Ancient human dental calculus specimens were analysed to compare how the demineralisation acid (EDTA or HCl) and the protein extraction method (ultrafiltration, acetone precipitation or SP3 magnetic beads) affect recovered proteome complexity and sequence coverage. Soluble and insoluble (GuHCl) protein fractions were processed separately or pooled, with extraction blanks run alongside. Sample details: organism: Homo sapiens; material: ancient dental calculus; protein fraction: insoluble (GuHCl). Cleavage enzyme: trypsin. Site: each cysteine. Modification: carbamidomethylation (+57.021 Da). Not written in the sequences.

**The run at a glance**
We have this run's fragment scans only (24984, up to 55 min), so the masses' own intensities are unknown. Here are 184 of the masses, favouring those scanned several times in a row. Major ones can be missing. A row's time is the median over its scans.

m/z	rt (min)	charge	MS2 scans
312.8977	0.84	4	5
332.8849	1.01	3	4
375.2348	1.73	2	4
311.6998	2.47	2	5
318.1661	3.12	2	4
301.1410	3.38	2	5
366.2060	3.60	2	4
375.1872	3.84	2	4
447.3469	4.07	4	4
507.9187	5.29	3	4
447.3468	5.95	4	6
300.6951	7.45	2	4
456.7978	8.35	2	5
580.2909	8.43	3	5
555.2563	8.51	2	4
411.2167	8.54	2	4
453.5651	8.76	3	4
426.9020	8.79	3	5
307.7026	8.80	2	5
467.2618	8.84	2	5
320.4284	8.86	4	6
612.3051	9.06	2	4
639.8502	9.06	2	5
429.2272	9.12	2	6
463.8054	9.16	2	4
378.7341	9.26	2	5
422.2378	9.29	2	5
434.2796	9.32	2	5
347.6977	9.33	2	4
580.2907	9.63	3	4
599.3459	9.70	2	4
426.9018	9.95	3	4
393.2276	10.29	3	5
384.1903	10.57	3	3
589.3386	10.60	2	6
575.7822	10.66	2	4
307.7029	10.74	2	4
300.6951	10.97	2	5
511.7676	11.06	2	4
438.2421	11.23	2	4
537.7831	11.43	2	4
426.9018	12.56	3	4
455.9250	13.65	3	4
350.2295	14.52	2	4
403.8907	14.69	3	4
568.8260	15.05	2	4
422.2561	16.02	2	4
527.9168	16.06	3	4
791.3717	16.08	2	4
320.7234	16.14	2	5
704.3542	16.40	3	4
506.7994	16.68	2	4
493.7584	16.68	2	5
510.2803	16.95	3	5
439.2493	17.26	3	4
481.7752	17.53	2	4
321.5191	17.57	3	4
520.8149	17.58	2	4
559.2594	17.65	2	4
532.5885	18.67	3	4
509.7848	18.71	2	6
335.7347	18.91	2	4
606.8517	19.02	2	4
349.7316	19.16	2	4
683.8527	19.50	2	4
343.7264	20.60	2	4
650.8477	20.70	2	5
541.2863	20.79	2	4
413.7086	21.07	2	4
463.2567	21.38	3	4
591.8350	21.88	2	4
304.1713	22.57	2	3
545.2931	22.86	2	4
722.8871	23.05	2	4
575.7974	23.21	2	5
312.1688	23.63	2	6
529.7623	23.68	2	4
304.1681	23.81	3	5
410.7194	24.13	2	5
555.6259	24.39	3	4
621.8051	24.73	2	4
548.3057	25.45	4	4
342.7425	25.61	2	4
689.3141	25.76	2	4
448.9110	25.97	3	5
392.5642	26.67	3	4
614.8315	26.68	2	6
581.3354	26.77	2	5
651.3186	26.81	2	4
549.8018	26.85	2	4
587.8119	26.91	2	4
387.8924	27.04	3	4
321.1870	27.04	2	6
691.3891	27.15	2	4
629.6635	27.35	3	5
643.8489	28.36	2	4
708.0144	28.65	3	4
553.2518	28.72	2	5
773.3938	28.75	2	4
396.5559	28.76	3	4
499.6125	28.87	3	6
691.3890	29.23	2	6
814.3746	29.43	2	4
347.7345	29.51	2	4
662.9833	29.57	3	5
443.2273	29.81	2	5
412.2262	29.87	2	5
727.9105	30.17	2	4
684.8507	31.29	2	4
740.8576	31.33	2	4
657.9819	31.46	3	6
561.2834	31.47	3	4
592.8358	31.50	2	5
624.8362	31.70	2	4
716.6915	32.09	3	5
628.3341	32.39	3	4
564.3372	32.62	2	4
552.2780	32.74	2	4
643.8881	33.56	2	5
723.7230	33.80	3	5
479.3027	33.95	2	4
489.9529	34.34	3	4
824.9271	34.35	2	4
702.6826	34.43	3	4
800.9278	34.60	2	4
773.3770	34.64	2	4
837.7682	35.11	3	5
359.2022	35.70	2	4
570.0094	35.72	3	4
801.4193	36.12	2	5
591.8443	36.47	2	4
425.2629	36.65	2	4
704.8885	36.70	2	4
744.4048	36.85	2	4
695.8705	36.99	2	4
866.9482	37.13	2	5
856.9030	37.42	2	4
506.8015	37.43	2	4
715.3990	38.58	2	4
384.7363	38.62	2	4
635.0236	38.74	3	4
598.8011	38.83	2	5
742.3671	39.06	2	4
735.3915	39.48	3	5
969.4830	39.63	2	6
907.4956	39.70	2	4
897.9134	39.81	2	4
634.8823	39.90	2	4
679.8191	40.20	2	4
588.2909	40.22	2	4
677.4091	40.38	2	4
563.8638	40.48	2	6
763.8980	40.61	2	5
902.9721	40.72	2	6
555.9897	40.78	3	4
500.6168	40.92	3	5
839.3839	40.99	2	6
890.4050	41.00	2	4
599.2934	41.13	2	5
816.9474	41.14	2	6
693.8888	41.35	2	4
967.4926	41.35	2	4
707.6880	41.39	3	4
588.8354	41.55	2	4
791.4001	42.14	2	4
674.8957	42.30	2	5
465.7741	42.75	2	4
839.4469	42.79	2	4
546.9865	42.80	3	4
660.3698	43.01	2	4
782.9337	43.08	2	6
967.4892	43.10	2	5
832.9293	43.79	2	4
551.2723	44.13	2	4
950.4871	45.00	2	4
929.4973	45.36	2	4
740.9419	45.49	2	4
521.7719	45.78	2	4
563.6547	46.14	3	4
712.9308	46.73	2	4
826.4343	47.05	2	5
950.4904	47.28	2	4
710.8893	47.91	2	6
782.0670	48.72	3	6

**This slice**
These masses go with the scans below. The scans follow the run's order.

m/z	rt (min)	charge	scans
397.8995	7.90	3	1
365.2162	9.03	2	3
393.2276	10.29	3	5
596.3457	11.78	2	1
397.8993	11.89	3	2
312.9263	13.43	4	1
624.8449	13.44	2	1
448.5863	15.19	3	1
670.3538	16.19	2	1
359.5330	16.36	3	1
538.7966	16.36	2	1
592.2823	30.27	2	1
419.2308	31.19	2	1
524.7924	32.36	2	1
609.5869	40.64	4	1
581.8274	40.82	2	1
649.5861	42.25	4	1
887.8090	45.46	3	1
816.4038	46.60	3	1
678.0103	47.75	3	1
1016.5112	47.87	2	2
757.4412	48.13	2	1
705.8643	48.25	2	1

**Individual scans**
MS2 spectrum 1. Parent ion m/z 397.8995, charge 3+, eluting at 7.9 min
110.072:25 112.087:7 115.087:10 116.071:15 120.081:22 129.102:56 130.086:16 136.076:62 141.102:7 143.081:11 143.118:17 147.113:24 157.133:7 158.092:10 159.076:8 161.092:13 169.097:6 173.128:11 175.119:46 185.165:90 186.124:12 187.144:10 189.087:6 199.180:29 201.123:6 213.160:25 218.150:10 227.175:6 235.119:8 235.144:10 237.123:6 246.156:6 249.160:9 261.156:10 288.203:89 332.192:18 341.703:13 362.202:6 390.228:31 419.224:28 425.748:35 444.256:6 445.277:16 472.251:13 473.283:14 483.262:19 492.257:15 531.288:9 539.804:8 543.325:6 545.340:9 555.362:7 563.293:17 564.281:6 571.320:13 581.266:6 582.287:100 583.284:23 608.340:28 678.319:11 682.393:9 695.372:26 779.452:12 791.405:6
Candidates, best first:
  ILDAPHK(+14.02)DLR | 0.55
  ILDAPHKD(+14.02)LR | 0.35
Explained peaks for the leading candidate:
175.119 → y1
288.203 → y2
545.340 → y4
682.393 → y5
341.703 → y5++
779.452 → y6
390.228 → y6++
425.748 → y7++
483.262 → y8++
539.804 → y9++
227.175 → b2
158.092 → y1-NH3
531.288 → y9-NH3++
199.180 → a2
492.257 → internal PHK(+14.02)D
110.072 → immonium H
112.087 → immonium R-NH3

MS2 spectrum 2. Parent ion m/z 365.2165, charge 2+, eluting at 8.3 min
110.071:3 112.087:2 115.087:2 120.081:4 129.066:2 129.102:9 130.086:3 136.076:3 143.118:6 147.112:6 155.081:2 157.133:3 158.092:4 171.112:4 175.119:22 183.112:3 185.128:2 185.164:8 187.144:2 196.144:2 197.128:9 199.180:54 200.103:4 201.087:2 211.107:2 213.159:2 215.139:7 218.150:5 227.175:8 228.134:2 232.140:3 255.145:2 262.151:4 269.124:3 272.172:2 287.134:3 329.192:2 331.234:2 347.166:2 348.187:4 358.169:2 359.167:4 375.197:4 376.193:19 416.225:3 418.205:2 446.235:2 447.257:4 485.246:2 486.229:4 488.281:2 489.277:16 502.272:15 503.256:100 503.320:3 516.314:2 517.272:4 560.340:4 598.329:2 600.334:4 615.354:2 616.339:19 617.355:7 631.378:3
Candidates, best first:
  LIGAAQ(+0.98)R | 0.98
Explained peaks:
175.119 → y1
375.197 → y3
446.235 → y4
503.256 → y5
616.339 → y6
227.175 → b2
158.092 → y1-NH3
287.134 → y2-NH3
358.169 → y3-NH3
486.229 → y5-NH3
199.180 → a2
129.066 → internal GA
143.118 → internal IG-CO
171.112 → internal IG
200.103 → internal GAA
201.087 → internal AQ(+0.98)
112.087 → immonium R-NH3

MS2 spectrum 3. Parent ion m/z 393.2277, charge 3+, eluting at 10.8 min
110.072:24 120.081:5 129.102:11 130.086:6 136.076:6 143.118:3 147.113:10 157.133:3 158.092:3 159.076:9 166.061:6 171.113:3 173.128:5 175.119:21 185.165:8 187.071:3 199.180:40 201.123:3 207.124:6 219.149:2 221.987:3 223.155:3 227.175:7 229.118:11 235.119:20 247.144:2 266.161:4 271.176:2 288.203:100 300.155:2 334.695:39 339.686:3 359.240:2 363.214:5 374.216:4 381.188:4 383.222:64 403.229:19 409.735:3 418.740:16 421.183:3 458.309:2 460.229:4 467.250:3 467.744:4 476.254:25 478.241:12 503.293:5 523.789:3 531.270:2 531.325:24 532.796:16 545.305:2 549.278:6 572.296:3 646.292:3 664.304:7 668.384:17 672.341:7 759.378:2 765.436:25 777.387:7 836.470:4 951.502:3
Candidates, best first:
  ILDAPHKDLR | 0.99
Explained peaks:
175.119 → y1
288.203 → y2
403.229 → y3
531.325 → y4
668.384 → y5
334.695 → y5++
765.436 → y6
383.222 → y6++
836.470 → y7
418.740 → y7++
951.502 → y8
476.254 → y8++
532.796 → y9++
227.175 → b2
158.092 → y1-NH3
271.176 → y2-NH3
374.216 → y6-H2O++
409.735 → y7-H2O++
467.250 → y8-H2O++
467.744 → y8-NH3++
523.789 → y9-H2O++
199.180 → a2
159.076 → internal DA-CO
187.071 → internal DA
201.123 → internal LD-CO
207.124 → internal PH-CO
229.118 → internal LD
235.119 → internal PH
266.161 → internal HK
300.155 → internal LDA
363.214 → internal PHK
381.188 → internal HKD
421.183 → internal DAPH
478.241 → internal PHKD
110.072 → immonium H

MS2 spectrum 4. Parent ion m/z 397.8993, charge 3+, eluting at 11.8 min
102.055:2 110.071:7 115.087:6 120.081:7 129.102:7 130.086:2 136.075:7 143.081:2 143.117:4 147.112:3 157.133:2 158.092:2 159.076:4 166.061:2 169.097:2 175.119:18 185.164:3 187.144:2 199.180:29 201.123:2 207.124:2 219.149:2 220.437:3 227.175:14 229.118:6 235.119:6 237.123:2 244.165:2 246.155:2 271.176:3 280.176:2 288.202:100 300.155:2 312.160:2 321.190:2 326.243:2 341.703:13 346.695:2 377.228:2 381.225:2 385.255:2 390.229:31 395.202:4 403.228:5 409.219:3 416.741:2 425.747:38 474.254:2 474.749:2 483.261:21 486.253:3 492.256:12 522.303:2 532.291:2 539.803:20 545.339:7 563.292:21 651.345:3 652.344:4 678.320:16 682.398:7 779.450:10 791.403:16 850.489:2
Compared with scan 3, the neutral mass is about 14.01 Da heavier. Shared peaks include scan 3's b2, y1, y2 and y3. Shifted by that mass, divided by the ion's charge: that scan's y4 to 545.339, y5 to 682.398, y5++ to 341.703, y6 to 779.450, y6++ to 390.229.
Candidates, best first:
  ILDAPHK(+14.02)DLR | 0.90
Explained peaks:
175.119 → y1
288.202 → y2
403.228 → y3
545.339 → y4
682.398 → y5
341.703 → y5++
779.450 → y6
390.229 → y6++
850.489 → y7
425.747 → y7++
483.261 → y8++
539.803 → y9++
227.175 → b2
158.092 → y1-NH3
271.176 → y2-NH3
381.225 → y6-H2O++
416.741 → y7-H2O++
474.254 → y8-H2O++
474.749 → y8-NH3++
199.180 → a2
169.097 → internal AP
201.123 → internal LD-CO
207.124 → internal PH-CO
229.118 → internal LD
235.119 → internal PH
280.176 → internal HK(+14.02)
300.155 → internal LDA
377.228 → internal PHK(+14.02)
395.202 → internal HK(+14.02)D
492.256 → internal PHK(+14.02)D
110.071 → immonium H

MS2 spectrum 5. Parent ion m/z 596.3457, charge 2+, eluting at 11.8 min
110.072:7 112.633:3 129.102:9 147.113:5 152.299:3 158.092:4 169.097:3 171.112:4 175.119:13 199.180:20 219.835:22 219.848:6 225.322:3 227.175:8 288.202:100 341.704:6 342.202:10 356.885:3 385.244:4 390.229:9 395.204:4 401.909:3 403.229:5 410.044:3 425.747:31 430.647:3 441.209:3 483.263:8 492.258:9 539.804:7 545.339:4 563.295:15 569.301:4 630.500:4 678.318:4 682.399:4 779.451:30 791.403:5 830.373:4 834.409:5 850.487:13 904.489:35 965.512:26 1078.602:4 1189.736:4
Same neutral mass as scan 4, in a different charge state and at about the same time. The peaks in common include that scan's y5, y5++, y6, y6++, y7, y7++, y8++ and y9++.
Candidates, best first:
  ILDAPHK(+14.02)DLR | 0.90
Explained peaks:
175.119 → y1
288.202 → y2
403.229 → y3
545.339 → y4
682.399 → y5
341.704 → y5++
779.451 → y6
390.229 → y6++
850.487 → y7
425.747 → y7++
965.512 → y8
483.263 → y8++
1078.602 → y9
539.804 → y9++
227.175 → b2
342.202 → b3
904.489 → b8
158.092 → y1-NH3
199.180 → a2
169.097 → internal AP
395.204 → internal HK(+14.02)D
492.258 → internal PHK(+14.02)D
110.072 → immonium H

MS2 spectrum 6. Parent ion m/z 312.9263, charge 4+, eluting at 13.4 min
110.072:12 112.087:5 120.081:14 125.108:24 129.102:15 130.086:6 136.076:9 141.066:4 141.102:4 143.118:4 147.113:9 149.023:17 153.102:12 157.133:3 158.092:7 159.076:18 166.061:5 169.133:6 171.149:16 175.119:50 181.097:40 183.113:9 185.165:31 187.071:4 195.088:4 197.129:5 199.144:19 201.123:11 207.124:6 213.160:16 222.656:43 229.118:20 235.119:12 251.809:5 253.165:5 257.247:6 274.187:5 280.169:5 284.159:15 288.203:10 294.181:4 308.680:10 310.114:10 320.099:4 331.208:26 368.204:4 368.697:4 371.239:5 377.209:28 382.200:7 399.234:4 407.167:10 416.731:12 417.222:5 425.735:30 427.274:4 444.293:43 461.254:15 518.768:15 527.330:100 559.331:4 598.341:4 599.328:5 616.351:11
Candidates, best first:
  VLDAPHGDLRR | 0.99
Explained peaks:
175.119 → y1
222.656 → y3++
559.331 → y4
280.169 → y4++
616.351 → y5
308.680 → y5++
377.209 → y6++
251.809 → y6+++
425.735 → y7++
284.159 → y7+++
461.254 → y8++
518.768 → y9++
213.160 → b2
158.092 → y1-NH3
427.274 → y3-NH3
598.341 → y5-H2O
599.328 → y5-NH3
368.204 → y6-H2O++
368.697 → y6-NH3++
416.731 → y7-H2O++
417.222 → y7-NH3++
185.165 → a2
310.114 → internal HGD
407.167 → internal PHGD
110.072 → immonium H
112.087 → immonium R-NH3

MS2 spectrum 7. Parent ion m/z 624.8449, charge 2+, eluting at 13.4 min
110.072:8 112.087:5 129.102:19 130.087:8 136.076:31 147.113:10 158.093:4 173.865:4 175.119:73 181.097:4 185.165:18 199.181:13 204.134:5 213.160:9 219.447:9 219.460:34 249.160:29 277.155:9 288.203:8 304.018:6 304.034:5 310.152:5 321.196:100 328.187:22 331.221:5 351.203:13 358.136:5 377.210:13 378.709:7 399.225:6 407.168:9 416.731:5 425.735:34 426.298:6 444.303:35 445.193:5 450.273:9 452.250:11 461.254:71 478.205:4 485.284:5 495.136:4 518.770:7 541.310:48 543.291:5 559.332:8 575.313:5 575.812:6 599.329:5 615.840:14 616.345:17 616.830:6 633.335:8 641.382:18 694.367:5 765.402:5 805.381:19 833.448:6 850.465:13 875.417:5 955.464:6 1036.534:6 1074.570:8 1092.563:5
Same neutral mass as scan 6, in a different charge state and at about the same time. Recurring here: scan 6's b2, y1, y4, y6++, y7++, y8++ and y9++.
Candidates, best first:
  VLDAPHGDLRR | 0.99
Explained peaks:
175.119 → y1
331.221 → y2
444.303 → y3
559.332 → y4
377.210 → y6++
850.465 → y7
425.735 → y7++
461.254 → y8++
1036.534 → y9
518.770 → y9++
575.313 → y10++
213.160 → b2
328.187 → b3
399.225 → b4
633.335 → b6
805.381 → b8
1074.570 → b10
158.093 → y1-NH3
599.329 → y5-NH3
416.731 → y7-H2O++
452.250 → y8-H2O++
185.165 → a2
615.840 → precursor-H2O++
407.168 → internal PHGD
110.072 → immonium H
112.087 → immonium R-NH3
575.812 → y10++ isotope
616.345 → precursor-H2O++ isotope

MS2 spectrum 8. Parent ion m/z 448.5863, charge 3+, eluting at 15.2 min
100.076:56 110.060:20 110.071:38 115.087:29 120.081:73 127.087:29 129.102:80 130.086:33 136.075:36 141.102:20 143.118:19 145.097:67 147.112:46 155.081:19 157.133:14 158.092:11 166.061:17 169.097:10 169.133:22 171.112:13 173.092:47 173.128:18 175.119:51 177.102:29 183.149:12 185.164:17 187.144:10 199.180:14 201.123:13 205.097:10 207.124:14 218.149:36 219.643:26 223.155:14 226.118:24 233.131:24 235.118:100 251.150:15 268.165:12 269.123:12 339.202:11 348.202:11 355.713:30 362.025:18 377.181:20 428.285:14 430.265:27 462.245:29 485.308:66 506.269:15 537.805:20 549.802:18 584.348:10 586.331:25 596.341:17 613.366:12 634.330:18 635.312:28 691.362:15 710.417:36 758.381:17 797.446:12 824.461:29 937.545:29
Candidates, best first:
  ATPHINPQGPIAK | 0.99
Explained peaks:
147.112 → y1
218.149 → y2
428.285 → y4
485.308 → y5
613.366 → y6
710.417 → y7
355.713 → y7++
824.461 → y8
937.545 → y9
537.805 → y10++
586.331 → y11++
173.092 → b2
634.330 → b6
129.102 → y1-H2O
130.086 → y1-NH3
201.123 → y2-NH3
596.341 → y6-NH3
155.081 → b2-H2O
145.097 → a2
268.165 → internal GPI
339.202 → internal GPIA
348.202 → internal PHI
462.245 → internal PHIN
110.071 → immonium H

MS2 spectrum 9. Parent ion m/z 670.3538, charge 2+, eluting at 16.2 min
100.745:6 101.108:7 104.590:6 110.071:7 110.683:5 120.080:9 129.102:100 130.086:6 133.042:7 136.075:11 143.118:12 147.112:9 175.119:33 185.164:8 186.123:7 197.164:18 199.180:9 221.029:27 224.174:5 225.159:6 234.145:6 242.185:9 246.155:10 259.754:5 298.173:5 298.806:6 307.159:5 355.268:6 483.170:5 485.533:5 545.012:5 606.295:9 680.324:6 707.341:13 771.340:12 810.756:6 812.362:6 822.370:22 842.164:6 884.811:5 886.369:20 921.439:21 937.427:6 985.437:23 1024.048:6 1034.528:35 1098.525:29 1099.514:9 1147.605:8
Candidates, best first:
  KIIVDTYGGM(+15.99)AR | 0.30
  KIIVD(+14.02)TYGGM(+15.99)GR | 0.25
  KIIVDTYGGM(+15.99)GR(+14.02) | 0.15
  KIIVDTYGGMSR | 0.10
Explained peaks for the leading candidate:
175.119 → y1
246.155 → y2
771.340 → y7
886.369 → y8
985.437 → y9
1098.525 → y10
242.185 → b2
355.268 → b3
606.295 → y6-CH4SO
707.341 → y7-CH4SO
822.370 → y8-CH4SO
921.439 → y9-CH4SO
1034.528 → y10-CH4SO
1147.605 → y11-CH4SO
224.174 → b2-H2O
225.159 → b2-NH3
101.108 → a1
136.075 → immonium Y

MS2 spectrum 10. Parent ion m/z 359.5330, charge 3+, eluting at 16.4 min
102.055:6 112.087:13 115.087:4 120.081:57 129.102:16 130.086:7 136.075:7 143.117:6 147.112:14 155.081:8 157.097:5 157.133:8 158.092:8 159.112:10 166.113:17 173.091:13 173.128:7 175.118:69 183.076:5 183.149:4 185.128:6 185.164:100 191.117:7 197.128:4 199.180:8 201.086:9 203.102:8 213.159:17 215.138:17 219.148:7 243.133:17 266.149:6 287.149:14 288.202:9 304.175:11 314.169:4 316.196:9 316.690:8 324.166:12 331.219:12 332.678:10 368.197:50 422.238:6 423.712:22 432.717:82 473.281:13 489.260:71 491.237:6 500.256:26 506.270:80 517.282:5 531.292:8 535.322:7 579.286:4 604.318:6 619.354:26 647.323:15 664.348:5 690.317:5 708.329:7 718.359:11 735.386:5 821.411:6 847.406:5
Candidates, best first:
  VLEAFGERR | 0.99
Explained peaks:
175.118 → y1
331.219 → y2
166.113 → y2++
517.282 → y4
664.348 → y5
332.678 → y5++
735.386 → y6
368.197 → y6++
432.717 → y7++
489.260 → y8++
213.159 → b2
158.092 → y1-NH3
500.256 → y4-NH3
647.323 → y5-NH3
324.166 → y5-NH3++
718.359 → y6-NH3
847.406 → y7-NH3
423.712 → y7-H2O++
185.164 → a2
173.091 → internal EA-CO
183.076 → internal EA-H2O
201.086 → internal EA
215.138 → internal LE-CO
243.133 → internal LE
314.169 → internal LEA
102.055 → immonium E
112.087 → immonium R-NH3
120.081 → immonium F

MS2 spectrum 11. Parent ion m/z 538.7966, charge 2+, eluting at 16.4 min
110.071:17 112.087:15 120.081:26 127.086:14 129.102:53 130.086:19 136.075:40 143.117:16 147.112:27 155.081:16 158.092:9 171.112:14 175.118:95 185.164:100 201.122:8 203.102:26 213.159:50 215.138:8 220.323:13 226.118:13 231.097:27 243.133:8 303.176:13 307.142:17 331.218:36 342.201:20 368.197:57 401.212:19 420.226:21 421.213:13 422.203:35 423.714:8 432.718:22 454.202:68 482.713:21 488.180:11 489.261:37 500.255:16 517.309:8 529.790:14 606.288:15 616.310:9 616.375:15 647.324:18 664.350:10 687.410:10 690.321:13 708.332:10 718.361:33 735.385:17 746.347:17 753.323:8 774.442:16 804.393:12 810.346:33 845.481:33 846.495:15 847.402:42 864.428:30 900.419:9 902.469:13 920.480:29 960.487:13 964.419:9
The same neutral mass as scan 10, in a different charge state and at about the same time. Recurring here: that scan's b2, y1, y2, y5, y6, y6++, y7++ and y8++.
Candidates, best first:
  VLEAFGERR | 0.99
Explained peaks:
175.118 → y1
331.218 → y2
664.350 → y5
735.385 → y6
368.197 → y6++
864.428 → y7
432.718 → y7++
489.261 → y8++
213.159 → b2
342.201 → b3
902.469 → b8
158.092 → y1-NH3
500.255 → y4-NH3
647.324 → y5-NH3
718.361 → y6-NH3
847.402 → y7-NH3
423.714 → y7-H2O++
960.487 → y8-NH3
185.164 → a2
529.790 → precursor-H2O++
215.138 → internal LE-CO
243.133 → internal LE
112.087 → immonium R-NH3
120.081 → immonium F

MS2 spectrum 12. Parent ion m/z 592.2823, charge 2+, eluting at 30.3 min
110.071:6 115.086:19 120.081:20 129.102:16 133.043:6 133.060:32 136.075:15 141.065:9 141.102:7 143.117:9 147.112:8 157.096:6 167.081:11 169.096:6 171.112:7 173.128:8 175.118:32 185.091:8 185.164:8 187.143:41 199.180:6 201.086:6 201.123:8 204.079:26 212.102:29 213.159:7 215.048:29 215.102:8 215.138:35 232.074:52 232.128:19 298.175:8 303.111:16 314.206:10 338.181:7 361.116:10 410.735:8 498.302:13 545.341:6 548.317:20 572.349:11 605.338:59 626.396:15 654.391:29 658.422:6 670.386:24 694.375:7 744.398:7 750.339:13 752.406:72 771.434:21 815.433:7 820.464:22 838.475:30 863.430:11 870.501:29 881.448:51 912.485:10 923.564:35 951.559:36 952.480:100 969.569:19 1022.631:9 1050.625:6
Candidates, best first:
  ACAEFGPLYR | 0.99
Explained peaks:
175.118 → y1
338.181 → y2
548.317 → y4
605.338 → y5
752.406 → y6
881.448 → y7
952.480 → y8
232.074 → b2
303.111 → b3
863.430 → y7-H2O
204.079 → a2
361.116 → internal CAE
120.081 → immonium F
133.043 → immonium C(cam)
136.075 → immonium Y

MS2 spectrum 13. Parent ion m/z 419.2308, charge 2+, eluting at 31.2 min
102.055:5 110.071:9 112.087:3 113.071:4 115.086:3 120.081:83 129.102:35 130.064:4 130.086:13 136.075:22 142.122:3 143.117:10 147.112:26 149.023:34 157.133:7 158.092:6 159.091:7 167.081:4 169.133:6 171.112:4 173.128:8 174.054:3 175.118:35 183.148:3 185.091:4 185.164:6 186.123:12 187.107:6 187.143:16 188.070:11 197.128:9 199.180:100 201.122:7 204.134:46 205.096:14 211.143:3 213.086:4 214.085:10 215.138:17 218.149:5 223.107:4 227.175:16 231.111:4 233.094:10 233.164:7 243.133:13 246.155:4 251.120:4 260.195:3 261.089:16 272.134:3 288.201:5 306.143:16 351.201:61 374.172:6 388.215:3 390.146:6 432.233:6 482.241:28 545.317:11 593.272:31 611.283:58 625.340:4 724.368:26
Candidates, best first:
  LIQ(+0.98)MFGK | 0.99
Explained peaks:
147.112 → y1
204.134 → y2
351.201 → y3
482.241 → y4
611.283 → y5
306.143 → y5++
724.368 → y6
227.175 → b2
129.102 → y1-H2O
130.086 → y1-NH3
186.123 → y2-H2O
187.107 → y2-NH3
199.180 → a2
205.096 → internal FG
215.138 → internal IQ(+0.98)-CO
233.094 → internal Q(+0.98)M-CO
243.133 → internal IQ(+0.98)
261.089 → internal Q(+0.98)M
374.172 → internal IQ(+0.98)M
120.081 → immonium F

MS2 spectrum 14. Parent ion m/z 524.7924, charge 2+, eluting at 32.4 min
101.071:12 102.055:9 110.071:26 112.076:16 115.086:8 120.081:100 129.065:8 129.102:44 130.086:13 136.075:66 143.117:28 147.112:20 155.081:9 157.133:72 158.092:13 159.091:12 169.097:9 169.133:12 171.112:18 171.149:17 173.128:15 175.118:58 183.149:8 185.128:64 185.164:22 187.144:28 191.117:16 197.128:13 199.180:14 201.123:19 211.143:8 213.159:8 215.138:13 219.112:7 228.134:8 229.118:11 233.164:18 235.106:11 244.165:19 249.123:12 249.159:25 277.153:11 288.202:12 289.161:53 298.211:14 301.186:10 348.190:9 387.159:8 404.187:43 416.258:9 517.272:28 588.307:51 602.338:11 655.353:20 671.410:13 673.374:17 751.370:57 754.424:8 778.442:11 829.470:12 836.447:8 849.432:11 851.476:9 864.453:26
Candidates, best first:
  ALLYAIN(+0.98)GGR | 0.99
Explained peaks:
175.118 → y1
289.161 → y3
404.187 → y4
517.272 → y5
588.307 → y6
751.370 → y7
864.453 → y8
185.128 → b2
298.211 → b3
158.092 → y1-NH3
387.159 → y4-NH3
157.133 → a2
201.123 → internal IN(+0.98)-CO
229.118 → internal IN(+0.98)
235.106 → internal YA
249.159 → internal LY-CO
277.153 → internal LY
348.190 → internal LYA
136.075 → immonium Y

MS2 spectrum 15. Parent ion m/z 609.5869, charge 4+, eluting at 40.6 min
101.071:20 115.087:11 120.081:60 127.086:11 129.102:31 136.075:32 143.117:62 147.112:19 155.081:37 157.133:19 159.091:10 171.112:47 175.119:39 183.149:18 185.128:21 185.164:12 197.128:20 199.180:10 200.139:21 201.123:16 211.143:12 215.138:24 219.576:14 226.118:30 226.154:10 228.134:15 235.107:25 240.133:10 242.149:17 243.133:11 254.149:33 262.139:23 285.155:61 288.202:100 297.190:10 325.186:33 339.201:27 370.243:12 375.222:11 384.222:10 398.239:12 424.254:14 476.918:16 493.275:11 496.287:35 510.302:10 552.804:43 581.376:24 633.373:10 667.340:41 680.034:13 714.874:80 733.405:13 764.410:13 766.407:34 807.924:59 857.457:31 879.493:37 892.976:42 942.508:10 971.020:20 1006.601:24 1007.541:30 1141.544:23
Candidates, best first:
  GINLPGVAVSVPALSEKDREDLR | 0.99
Explained peaks:
175.119 → y1
288.202 → y2
714.874 → y12++
476.918 → y12+++
764.410 → y13++
807.924 → y14++
857.457 → y15++
892.976 → y16++
942.508 → y17++
971.020 → y18++
680.034 → y19+++
171.112 → b2
285.155 → b3
398.239 → b4
633.373 → b7-H2O
143.117 → a2
370.243 → a4
228.134 → internal GVA
254.149 → internal PGV
325.186 → internal NLP
424.254 → internal PGVAV

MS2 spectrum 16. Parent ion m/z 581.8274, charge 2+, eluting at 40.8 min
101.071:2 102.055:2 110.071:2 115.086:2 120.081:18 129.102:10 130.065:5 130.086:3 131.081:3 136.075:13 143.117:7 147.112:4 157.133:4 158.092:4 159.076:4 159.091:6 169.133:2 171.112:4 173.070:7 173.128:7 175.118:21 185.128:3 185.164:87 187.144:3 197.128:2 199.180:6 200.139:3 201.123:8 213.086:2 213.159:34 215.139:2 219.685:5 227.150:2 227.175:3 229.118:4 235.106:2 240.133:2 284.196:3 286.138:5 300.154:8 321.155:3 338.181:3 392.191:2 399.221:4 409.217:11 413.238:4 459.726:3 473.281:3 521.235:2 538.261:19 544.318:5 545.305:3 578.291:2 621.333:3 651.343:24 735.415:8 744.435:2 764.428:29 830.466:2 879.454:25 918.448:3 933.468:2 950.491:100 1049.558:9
Candidates, best first:
  LVADLIEAYR | 0.99
Explained peaks:
175.118 → y1
338.181 → y2
409.217 → y3
538.261 → y4
651.343 → y5
764.428 → y6
879.454 → y7
950.491 → y8
1049.558 → y9
213.159 → b2
284.196 → b3
399.221 → b4
158.092 → y1-NH3
321.155 → y2-NH3
392.191 → y3-NH3
521.235 → y4-NH3
933.468 → y8-NH3
185.164 → a2
143.117 → internal VA-CO
171.112 → internal VA
199.180 → internal LI-CO
201.123 → internal DL-CO
227.175 → internal LI
229.118 → internal DL
235.106 → internal AY
286.138 → internal VAD
300.154 → internal ADL
413.238 → internal ADLI
102.055 → immonium E
136.075 → immonium Y

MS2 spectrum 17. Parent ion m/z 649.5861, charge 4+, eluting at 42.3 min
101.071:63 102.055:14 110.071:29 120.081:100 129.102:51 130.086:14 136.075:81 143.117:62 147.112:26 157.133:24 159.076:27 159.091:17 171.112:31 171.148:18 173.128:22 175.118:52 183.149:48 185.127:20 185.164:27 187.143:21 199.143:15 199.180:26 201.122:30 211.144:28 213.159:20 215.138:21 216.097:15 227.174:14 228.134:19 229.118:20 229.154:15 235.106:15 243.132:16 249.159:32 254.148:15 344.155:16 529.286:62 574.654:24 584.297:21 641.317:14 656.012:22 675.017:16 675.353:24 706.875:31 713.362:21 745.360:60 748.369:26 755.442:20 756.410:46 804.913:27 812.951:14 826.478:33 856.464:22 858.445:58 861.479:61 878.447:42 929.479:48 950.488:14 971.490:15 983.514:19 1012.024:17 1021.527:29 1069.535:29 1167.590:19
Candidates, best first:
  ASQGIDGPLFIGRDTHALSEPAWR with an M+1 precursor | 0.99
Explained peaks:
175.118 → y1
529.286 → y4
745.360 → y6
858.445 → y7
929.479 → y8
1167.590 → y10
584.297 → y10++
748.369 → y13++
804.913 → y14++
878.447 → y15++
983.514 → y17++
656.012 → y17+++
1012.024 → y18++
675.017 → y18+++
1069.535 → y19++
713.362 → y19+++
159.076 → b2
344.155 → b4
101.071 → immonium Q
102.055 → immonium E
110.071 → immonium H
120.081 → immonium F
159.091 → immonium W
675.353 → y18+++ isotope

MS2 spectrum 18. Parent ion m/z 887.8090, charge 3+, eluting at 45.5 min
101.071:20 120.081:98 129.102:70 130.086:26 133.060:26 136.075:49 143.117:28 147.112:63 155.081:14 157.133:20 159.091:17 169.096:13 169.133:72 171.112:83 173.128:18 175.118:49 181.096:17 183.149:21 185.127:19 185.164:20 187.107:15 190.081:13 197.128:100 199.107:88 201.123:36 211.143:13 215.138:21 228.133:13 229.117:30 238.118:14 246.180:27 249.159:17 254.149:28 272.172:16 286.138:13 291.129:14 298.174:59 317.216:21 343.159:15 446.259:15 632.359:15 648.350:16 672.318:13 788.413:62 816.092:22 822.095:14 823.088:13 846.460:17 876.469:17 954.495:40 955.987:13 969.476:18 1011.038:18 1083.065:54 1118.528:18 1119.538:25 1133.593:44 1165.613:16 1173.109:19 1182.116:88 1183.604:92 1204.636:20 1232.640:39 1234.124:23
Candidates, best first:
  VPTPTGSLTDLTFQAEKEVSVEAIK with an M+1 precursor | 0.90
Explained peaks:
147.112 → y1
846.460 → y15++
954.495 → y17++
1011.038 → y18++
1083.065 → y20++
1133.593 → y21++
1182.116 → y22++
788.413 → y22+++
1232.640 → y23++
822.095 → y23+++
197.128 → b2
298.174 → b3
969.476 → b10
1183.604 → b12
129.102 → y1-H2O
130.086 → y1-NH3
1173.109 → y22-H2O++
169.133 → a2
157.133 → internal AI-CO
169.096 → internal VS-H2O
171.112 → internal PT-CO
173.128 → internal SL-CO
181.096 → internal PT-H2O
185.127 → internal AI
187.107 → internal VS
199.107 → internal PT
201.123 → internal SL
215.138 → internal LT
229.117 → internal DL
343.159 → internal PTGS
101.071 → immonium Q
120.081 → immonium F

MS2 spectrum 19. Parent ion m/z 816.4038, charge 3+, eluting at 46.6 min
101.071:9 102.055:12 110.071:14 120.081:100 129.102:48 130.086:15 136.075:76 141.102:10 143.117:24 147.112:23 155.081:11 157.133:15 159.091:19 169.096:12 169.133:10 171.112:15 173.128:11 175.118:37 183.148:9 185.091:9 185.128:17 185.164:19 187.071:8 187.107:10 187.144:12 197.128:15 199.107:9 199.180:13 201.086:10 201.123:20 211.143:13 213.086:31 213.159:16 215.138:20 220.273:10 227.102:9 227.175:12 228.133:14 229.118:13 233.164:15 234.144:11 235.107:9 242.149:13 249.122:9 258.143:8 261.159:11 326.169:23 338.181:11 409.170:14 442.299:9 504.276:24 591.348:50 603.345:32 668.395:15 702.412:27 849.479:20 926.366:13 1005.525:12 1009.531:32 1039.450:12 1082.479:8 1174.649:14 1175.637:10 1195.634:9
Candidates, best first:
  YYSHVEM(+15.99)LFSPDLFVVGGGVSK | 0.90
Explained peaks:
147.112 → y1
234.144 → y2
504.276 → y6
603.345 → y7
702.412 → y8
849.479 → y9
1174.649 → y12
926.366 → b7
1039.450 → b8
129.102 → y1-H2O
130.086 → y1-NH3
187.107 → y4-NH3++
326.169 → internal PDL
102.055 → immonium E
110.071 → immonium H
120.081 → immonium F
136.075 → immonium Y

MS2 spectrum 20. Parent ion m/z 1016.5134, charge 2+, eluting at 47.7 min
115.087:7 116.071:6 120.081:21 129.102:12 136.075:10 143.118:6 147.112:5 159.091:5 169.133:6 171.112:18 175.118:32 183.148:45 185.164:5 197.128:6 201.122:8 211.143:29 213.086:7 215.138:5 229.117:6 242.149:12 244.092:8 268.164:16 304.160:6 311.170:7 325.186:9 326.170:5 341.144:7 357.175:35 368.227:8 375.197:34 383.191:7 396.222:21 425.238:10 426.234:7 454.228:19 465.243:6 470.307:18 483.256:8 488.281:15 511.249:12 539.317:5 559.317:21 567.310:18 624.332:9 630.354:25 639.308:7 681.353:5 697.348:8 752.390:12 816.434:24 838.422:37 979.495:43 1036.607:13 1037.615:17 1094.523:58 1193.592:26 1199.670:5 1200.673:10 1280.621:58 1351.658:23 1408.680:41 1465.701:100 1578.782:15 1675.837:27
Candidates, best first:
  IGADPLGGASVDYWAAIAER | 0.99
Explained peaks:
175.118 → y1
304.160 → y2
375.197 → y3
488.281 → y4
559.317 → y5
630.354 → y6
816.434 → y7
979.495 → y8
1094.523 → y9
1193.592 → y10
1280.621 → y11
1351.658 → y12
1408.680 → y13
1465.701 → y14
1578.782 → y15
1675.837 → y16
838.422 → y16++
171.112 → b2
242.149 → b3
357.175 → b4
454.228 → b5
567.310 → b6
624.332 → b7
681.353 → b8
752.390 → b9
143.118 → a2
426.234 → a5
539.317 → a6
183.148 → internal PL-CO
211.143 → internal PL
213.086 → internal DP
244.092 → internal GAD
268.164 → internal PLG
325.186 → internal PLGG
326.170 → internal DPL
341.144 → internal GADP
383.191 → internal DPLG
396.222 → internal PLGGA
483.256 → internal PLGGAS
136.075 → immonium Y
159.091 → immonium W

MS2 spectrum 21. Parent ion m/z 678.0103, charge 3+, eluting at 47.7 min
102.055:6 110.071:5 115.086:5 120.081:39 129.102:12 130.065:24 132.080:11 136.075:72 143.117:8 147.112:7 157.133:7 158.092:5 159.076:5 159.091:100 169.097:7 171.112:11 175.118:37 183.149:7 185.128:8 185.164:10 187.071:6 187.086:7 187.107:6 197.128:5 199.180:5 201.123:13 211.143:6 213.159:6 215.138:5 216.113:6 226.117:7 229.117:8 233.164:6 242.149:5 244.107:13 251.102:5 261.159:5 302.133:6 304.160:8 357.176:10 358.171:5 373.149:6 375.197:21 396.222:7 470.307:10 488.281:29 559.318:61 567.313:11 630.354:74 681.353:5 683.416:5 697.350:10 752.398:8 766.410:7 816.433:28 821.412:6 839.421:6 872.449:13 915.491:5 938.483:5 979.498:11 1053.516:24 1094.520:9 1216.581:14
Same neutral mass as scan 20, in a different charge state and at about the same time. Recurring here: that scan's y2, y3, y4, y5, y6, y7, y8 and y9.
Candidates, best first:
  IGADPLGGASVDYWAAIAER | 0.99
Explained peaks:
175.118 → y1
304.160 → y2
375.197 → y3
488.281 → y4
559.318 → y5
630.354 → y6
816.433 → y7
979.498 → y8
1094.520 → y9
171.112 → b2
242.149 → b3
357.176 → b4
567.313 → b6
681.353 → b8
752.398 → b9
839.421 → b10
938.483 → b11
1053.516 → b12
1216.581 → b13
158.092 → y1-NH3
358.171 → y3-NH3
821.412 → b10-H2O
143.117 → a2
157.133 → internal AI-CO
159.076 → internal AS
169.097 → internal SV-H2O
183.149 → internal PL-CO
185.128 → internal AI
187.071 → internal AD
187.107 → internal SV
211.143 → internal PL
302.133 → internal SVD
396.222 → internal PLGGA
102.055 → immonium E
136.075 → immonium Y
159.091 → immonium W

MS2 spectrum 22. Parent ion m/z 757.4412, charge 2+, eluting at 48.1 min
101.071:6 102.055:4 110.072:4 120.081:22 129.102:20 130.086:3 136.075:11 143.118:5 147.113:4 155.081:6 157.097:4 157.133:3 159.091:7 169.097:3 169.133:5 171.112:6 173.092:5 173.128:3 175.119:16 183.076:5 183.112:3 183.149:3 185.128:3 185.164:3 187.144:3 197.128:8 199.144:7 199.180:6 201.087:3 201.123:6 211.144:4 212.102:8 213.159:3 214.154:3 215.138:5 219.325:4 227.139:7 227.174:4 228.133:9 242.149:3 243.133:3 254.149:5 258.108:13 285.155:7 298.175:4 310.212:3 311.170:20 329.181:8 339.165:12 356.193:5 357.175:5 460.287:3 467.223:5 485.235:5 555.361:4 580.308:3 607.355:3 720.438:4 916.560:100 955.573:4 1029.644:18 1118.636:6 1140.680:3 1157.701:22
Candidates, best first:
  EAGVQIPVLFLTAR | 0.99
Explained peaks:
175.119 → y1
460.287 → y4
607.355 → y5
720.438 → y6
916.560 → y8
1029.644 → y9
1157.701 → y10
201.087 → b2
258.108 → b3
357.175 → b4
485.235 → b5
1140.680 → y10-NH3
183.076 → b2-H2O
339.165 → b4-H2O
467.223 → b5-H2O
580.308 → b6-H2O
102.055 → a1
173.092 → a2
329.181 → a4
129.102 → internal GV-CO
157.097 → internal GV
169.133 → internal PV-CO
183.149 → internal IP-CO
185.164 → internal VL-CO
187.144 → internal LT-CO
197.128 → internal PV
211.144 → internal IP
213.159 → internal VL
214.154 → internal QI-CO
215.138 → internal LT
228.133 → internal VQ
242.149 → internal QI
285.155 → internal GVQ
310.212 → internal IPV
356.193 → internal AGVQ
101.071 → immonium Q
120.081 → immonium F

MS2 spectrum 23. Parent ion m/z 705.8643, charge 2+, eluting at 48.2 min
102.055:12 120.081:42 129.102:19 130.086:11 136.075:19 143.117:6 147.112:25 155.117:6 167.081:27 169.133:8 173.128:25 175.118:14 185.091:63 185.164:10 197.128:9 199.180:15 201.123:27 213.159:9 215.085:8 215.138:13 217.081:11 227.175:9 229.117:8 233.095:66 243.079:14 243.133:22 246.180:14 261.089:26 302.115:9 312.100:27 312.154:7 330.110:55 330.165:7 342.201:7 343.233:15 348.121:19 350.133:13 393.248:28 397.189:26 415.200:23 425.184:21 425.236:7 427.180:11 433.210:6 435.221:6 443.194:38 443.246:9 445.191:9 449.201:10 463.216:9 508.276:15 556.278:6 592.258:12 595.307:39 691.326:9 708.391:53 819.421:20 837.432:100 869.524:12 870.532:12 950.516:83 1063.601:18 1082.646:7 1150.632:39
Candidates, best first:
  EMSLIELSDFVK | 0.99
Explained peaks:
147.112 → y1
246.180 → y2
393.248 → y3
508.276 → y4
595.307 → y5
708.391 → y6
837.432 → y7
950.516 → y8
1063.601 → y9
1150.632 → y10
261.089 → b2
348.121 → b3
129.102 → y1-H2O
130.086 → y1-NH3
819.421 → y7-H2O
243.079 → b2-H2O
330.110 → b3-H2O
443.194 → b4-H2O
556.278 → b5-H2O
102.055 → a1
233.095 → a2
173.128 → internal SL-CO
199.180 → internal LI-CO
201.123 → internal SL
215.138 → internal IE-CO
227.175 → internal LI
243.133 → internal IE
312.154 → internal ELS-H2O
330.165 → internal ELS
350.133 → internal SDF
443.246 → internal SLIE
445.191 → internal ELSD
449.201 → internal SDFV
463.216 → internal LSDF
120.081 → immonium F

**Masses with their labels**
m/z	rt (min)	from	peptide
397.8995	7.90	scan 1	ILDAPHK(+14.02)DLR (site uncertain)
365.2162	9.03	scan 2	LIGAAQ(+0.98)R
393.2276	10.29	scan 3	ILDAPHKDLR
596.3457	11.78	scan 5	ILDAPHK(+14.02)DLR
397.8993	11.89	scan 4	ILDAPHK(+14.02)DLR
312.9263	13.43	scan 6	VLDAPHGDLRR
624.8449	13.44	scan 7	VLDAPHGDLRR
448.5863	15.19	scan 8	ATPHINPQGPIAK
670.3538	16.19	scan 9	KIIVDTYGGM(+15.99)AR (only a guess)
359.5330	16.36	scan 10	VLEAFGERR
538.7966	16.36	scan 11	VLEAFGERR
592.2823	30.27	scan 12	ACAEFGPLYR
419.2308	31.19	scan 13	LIQ(+0.98)MFGK
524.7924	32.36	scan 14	ALLYAIN(+0.98)GGR
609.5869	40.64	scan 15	GINLPGVAVSVPALSEKDREDLR
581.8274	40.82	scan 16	LVADLIEAYR
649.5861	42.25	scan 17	ASQGIDGPLFIGRDTHALSEPAWR with an M+1 precursor
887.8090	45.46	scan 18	VPTPTGSLTDLTFQAEKEVSVEAIK with an M+1 precursor
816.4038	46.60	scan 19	YYSHVEM(+15.99)LFSPDLFVVGGGVSK
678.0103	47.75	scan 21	IGADPLGGASVDYWAAIAER
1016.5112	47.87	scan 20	IGADPLGGASVDYWAAIAER
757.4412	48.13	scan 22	EAGVQIPVLFLTAR
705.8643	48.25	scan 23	EMSLIELSDFVK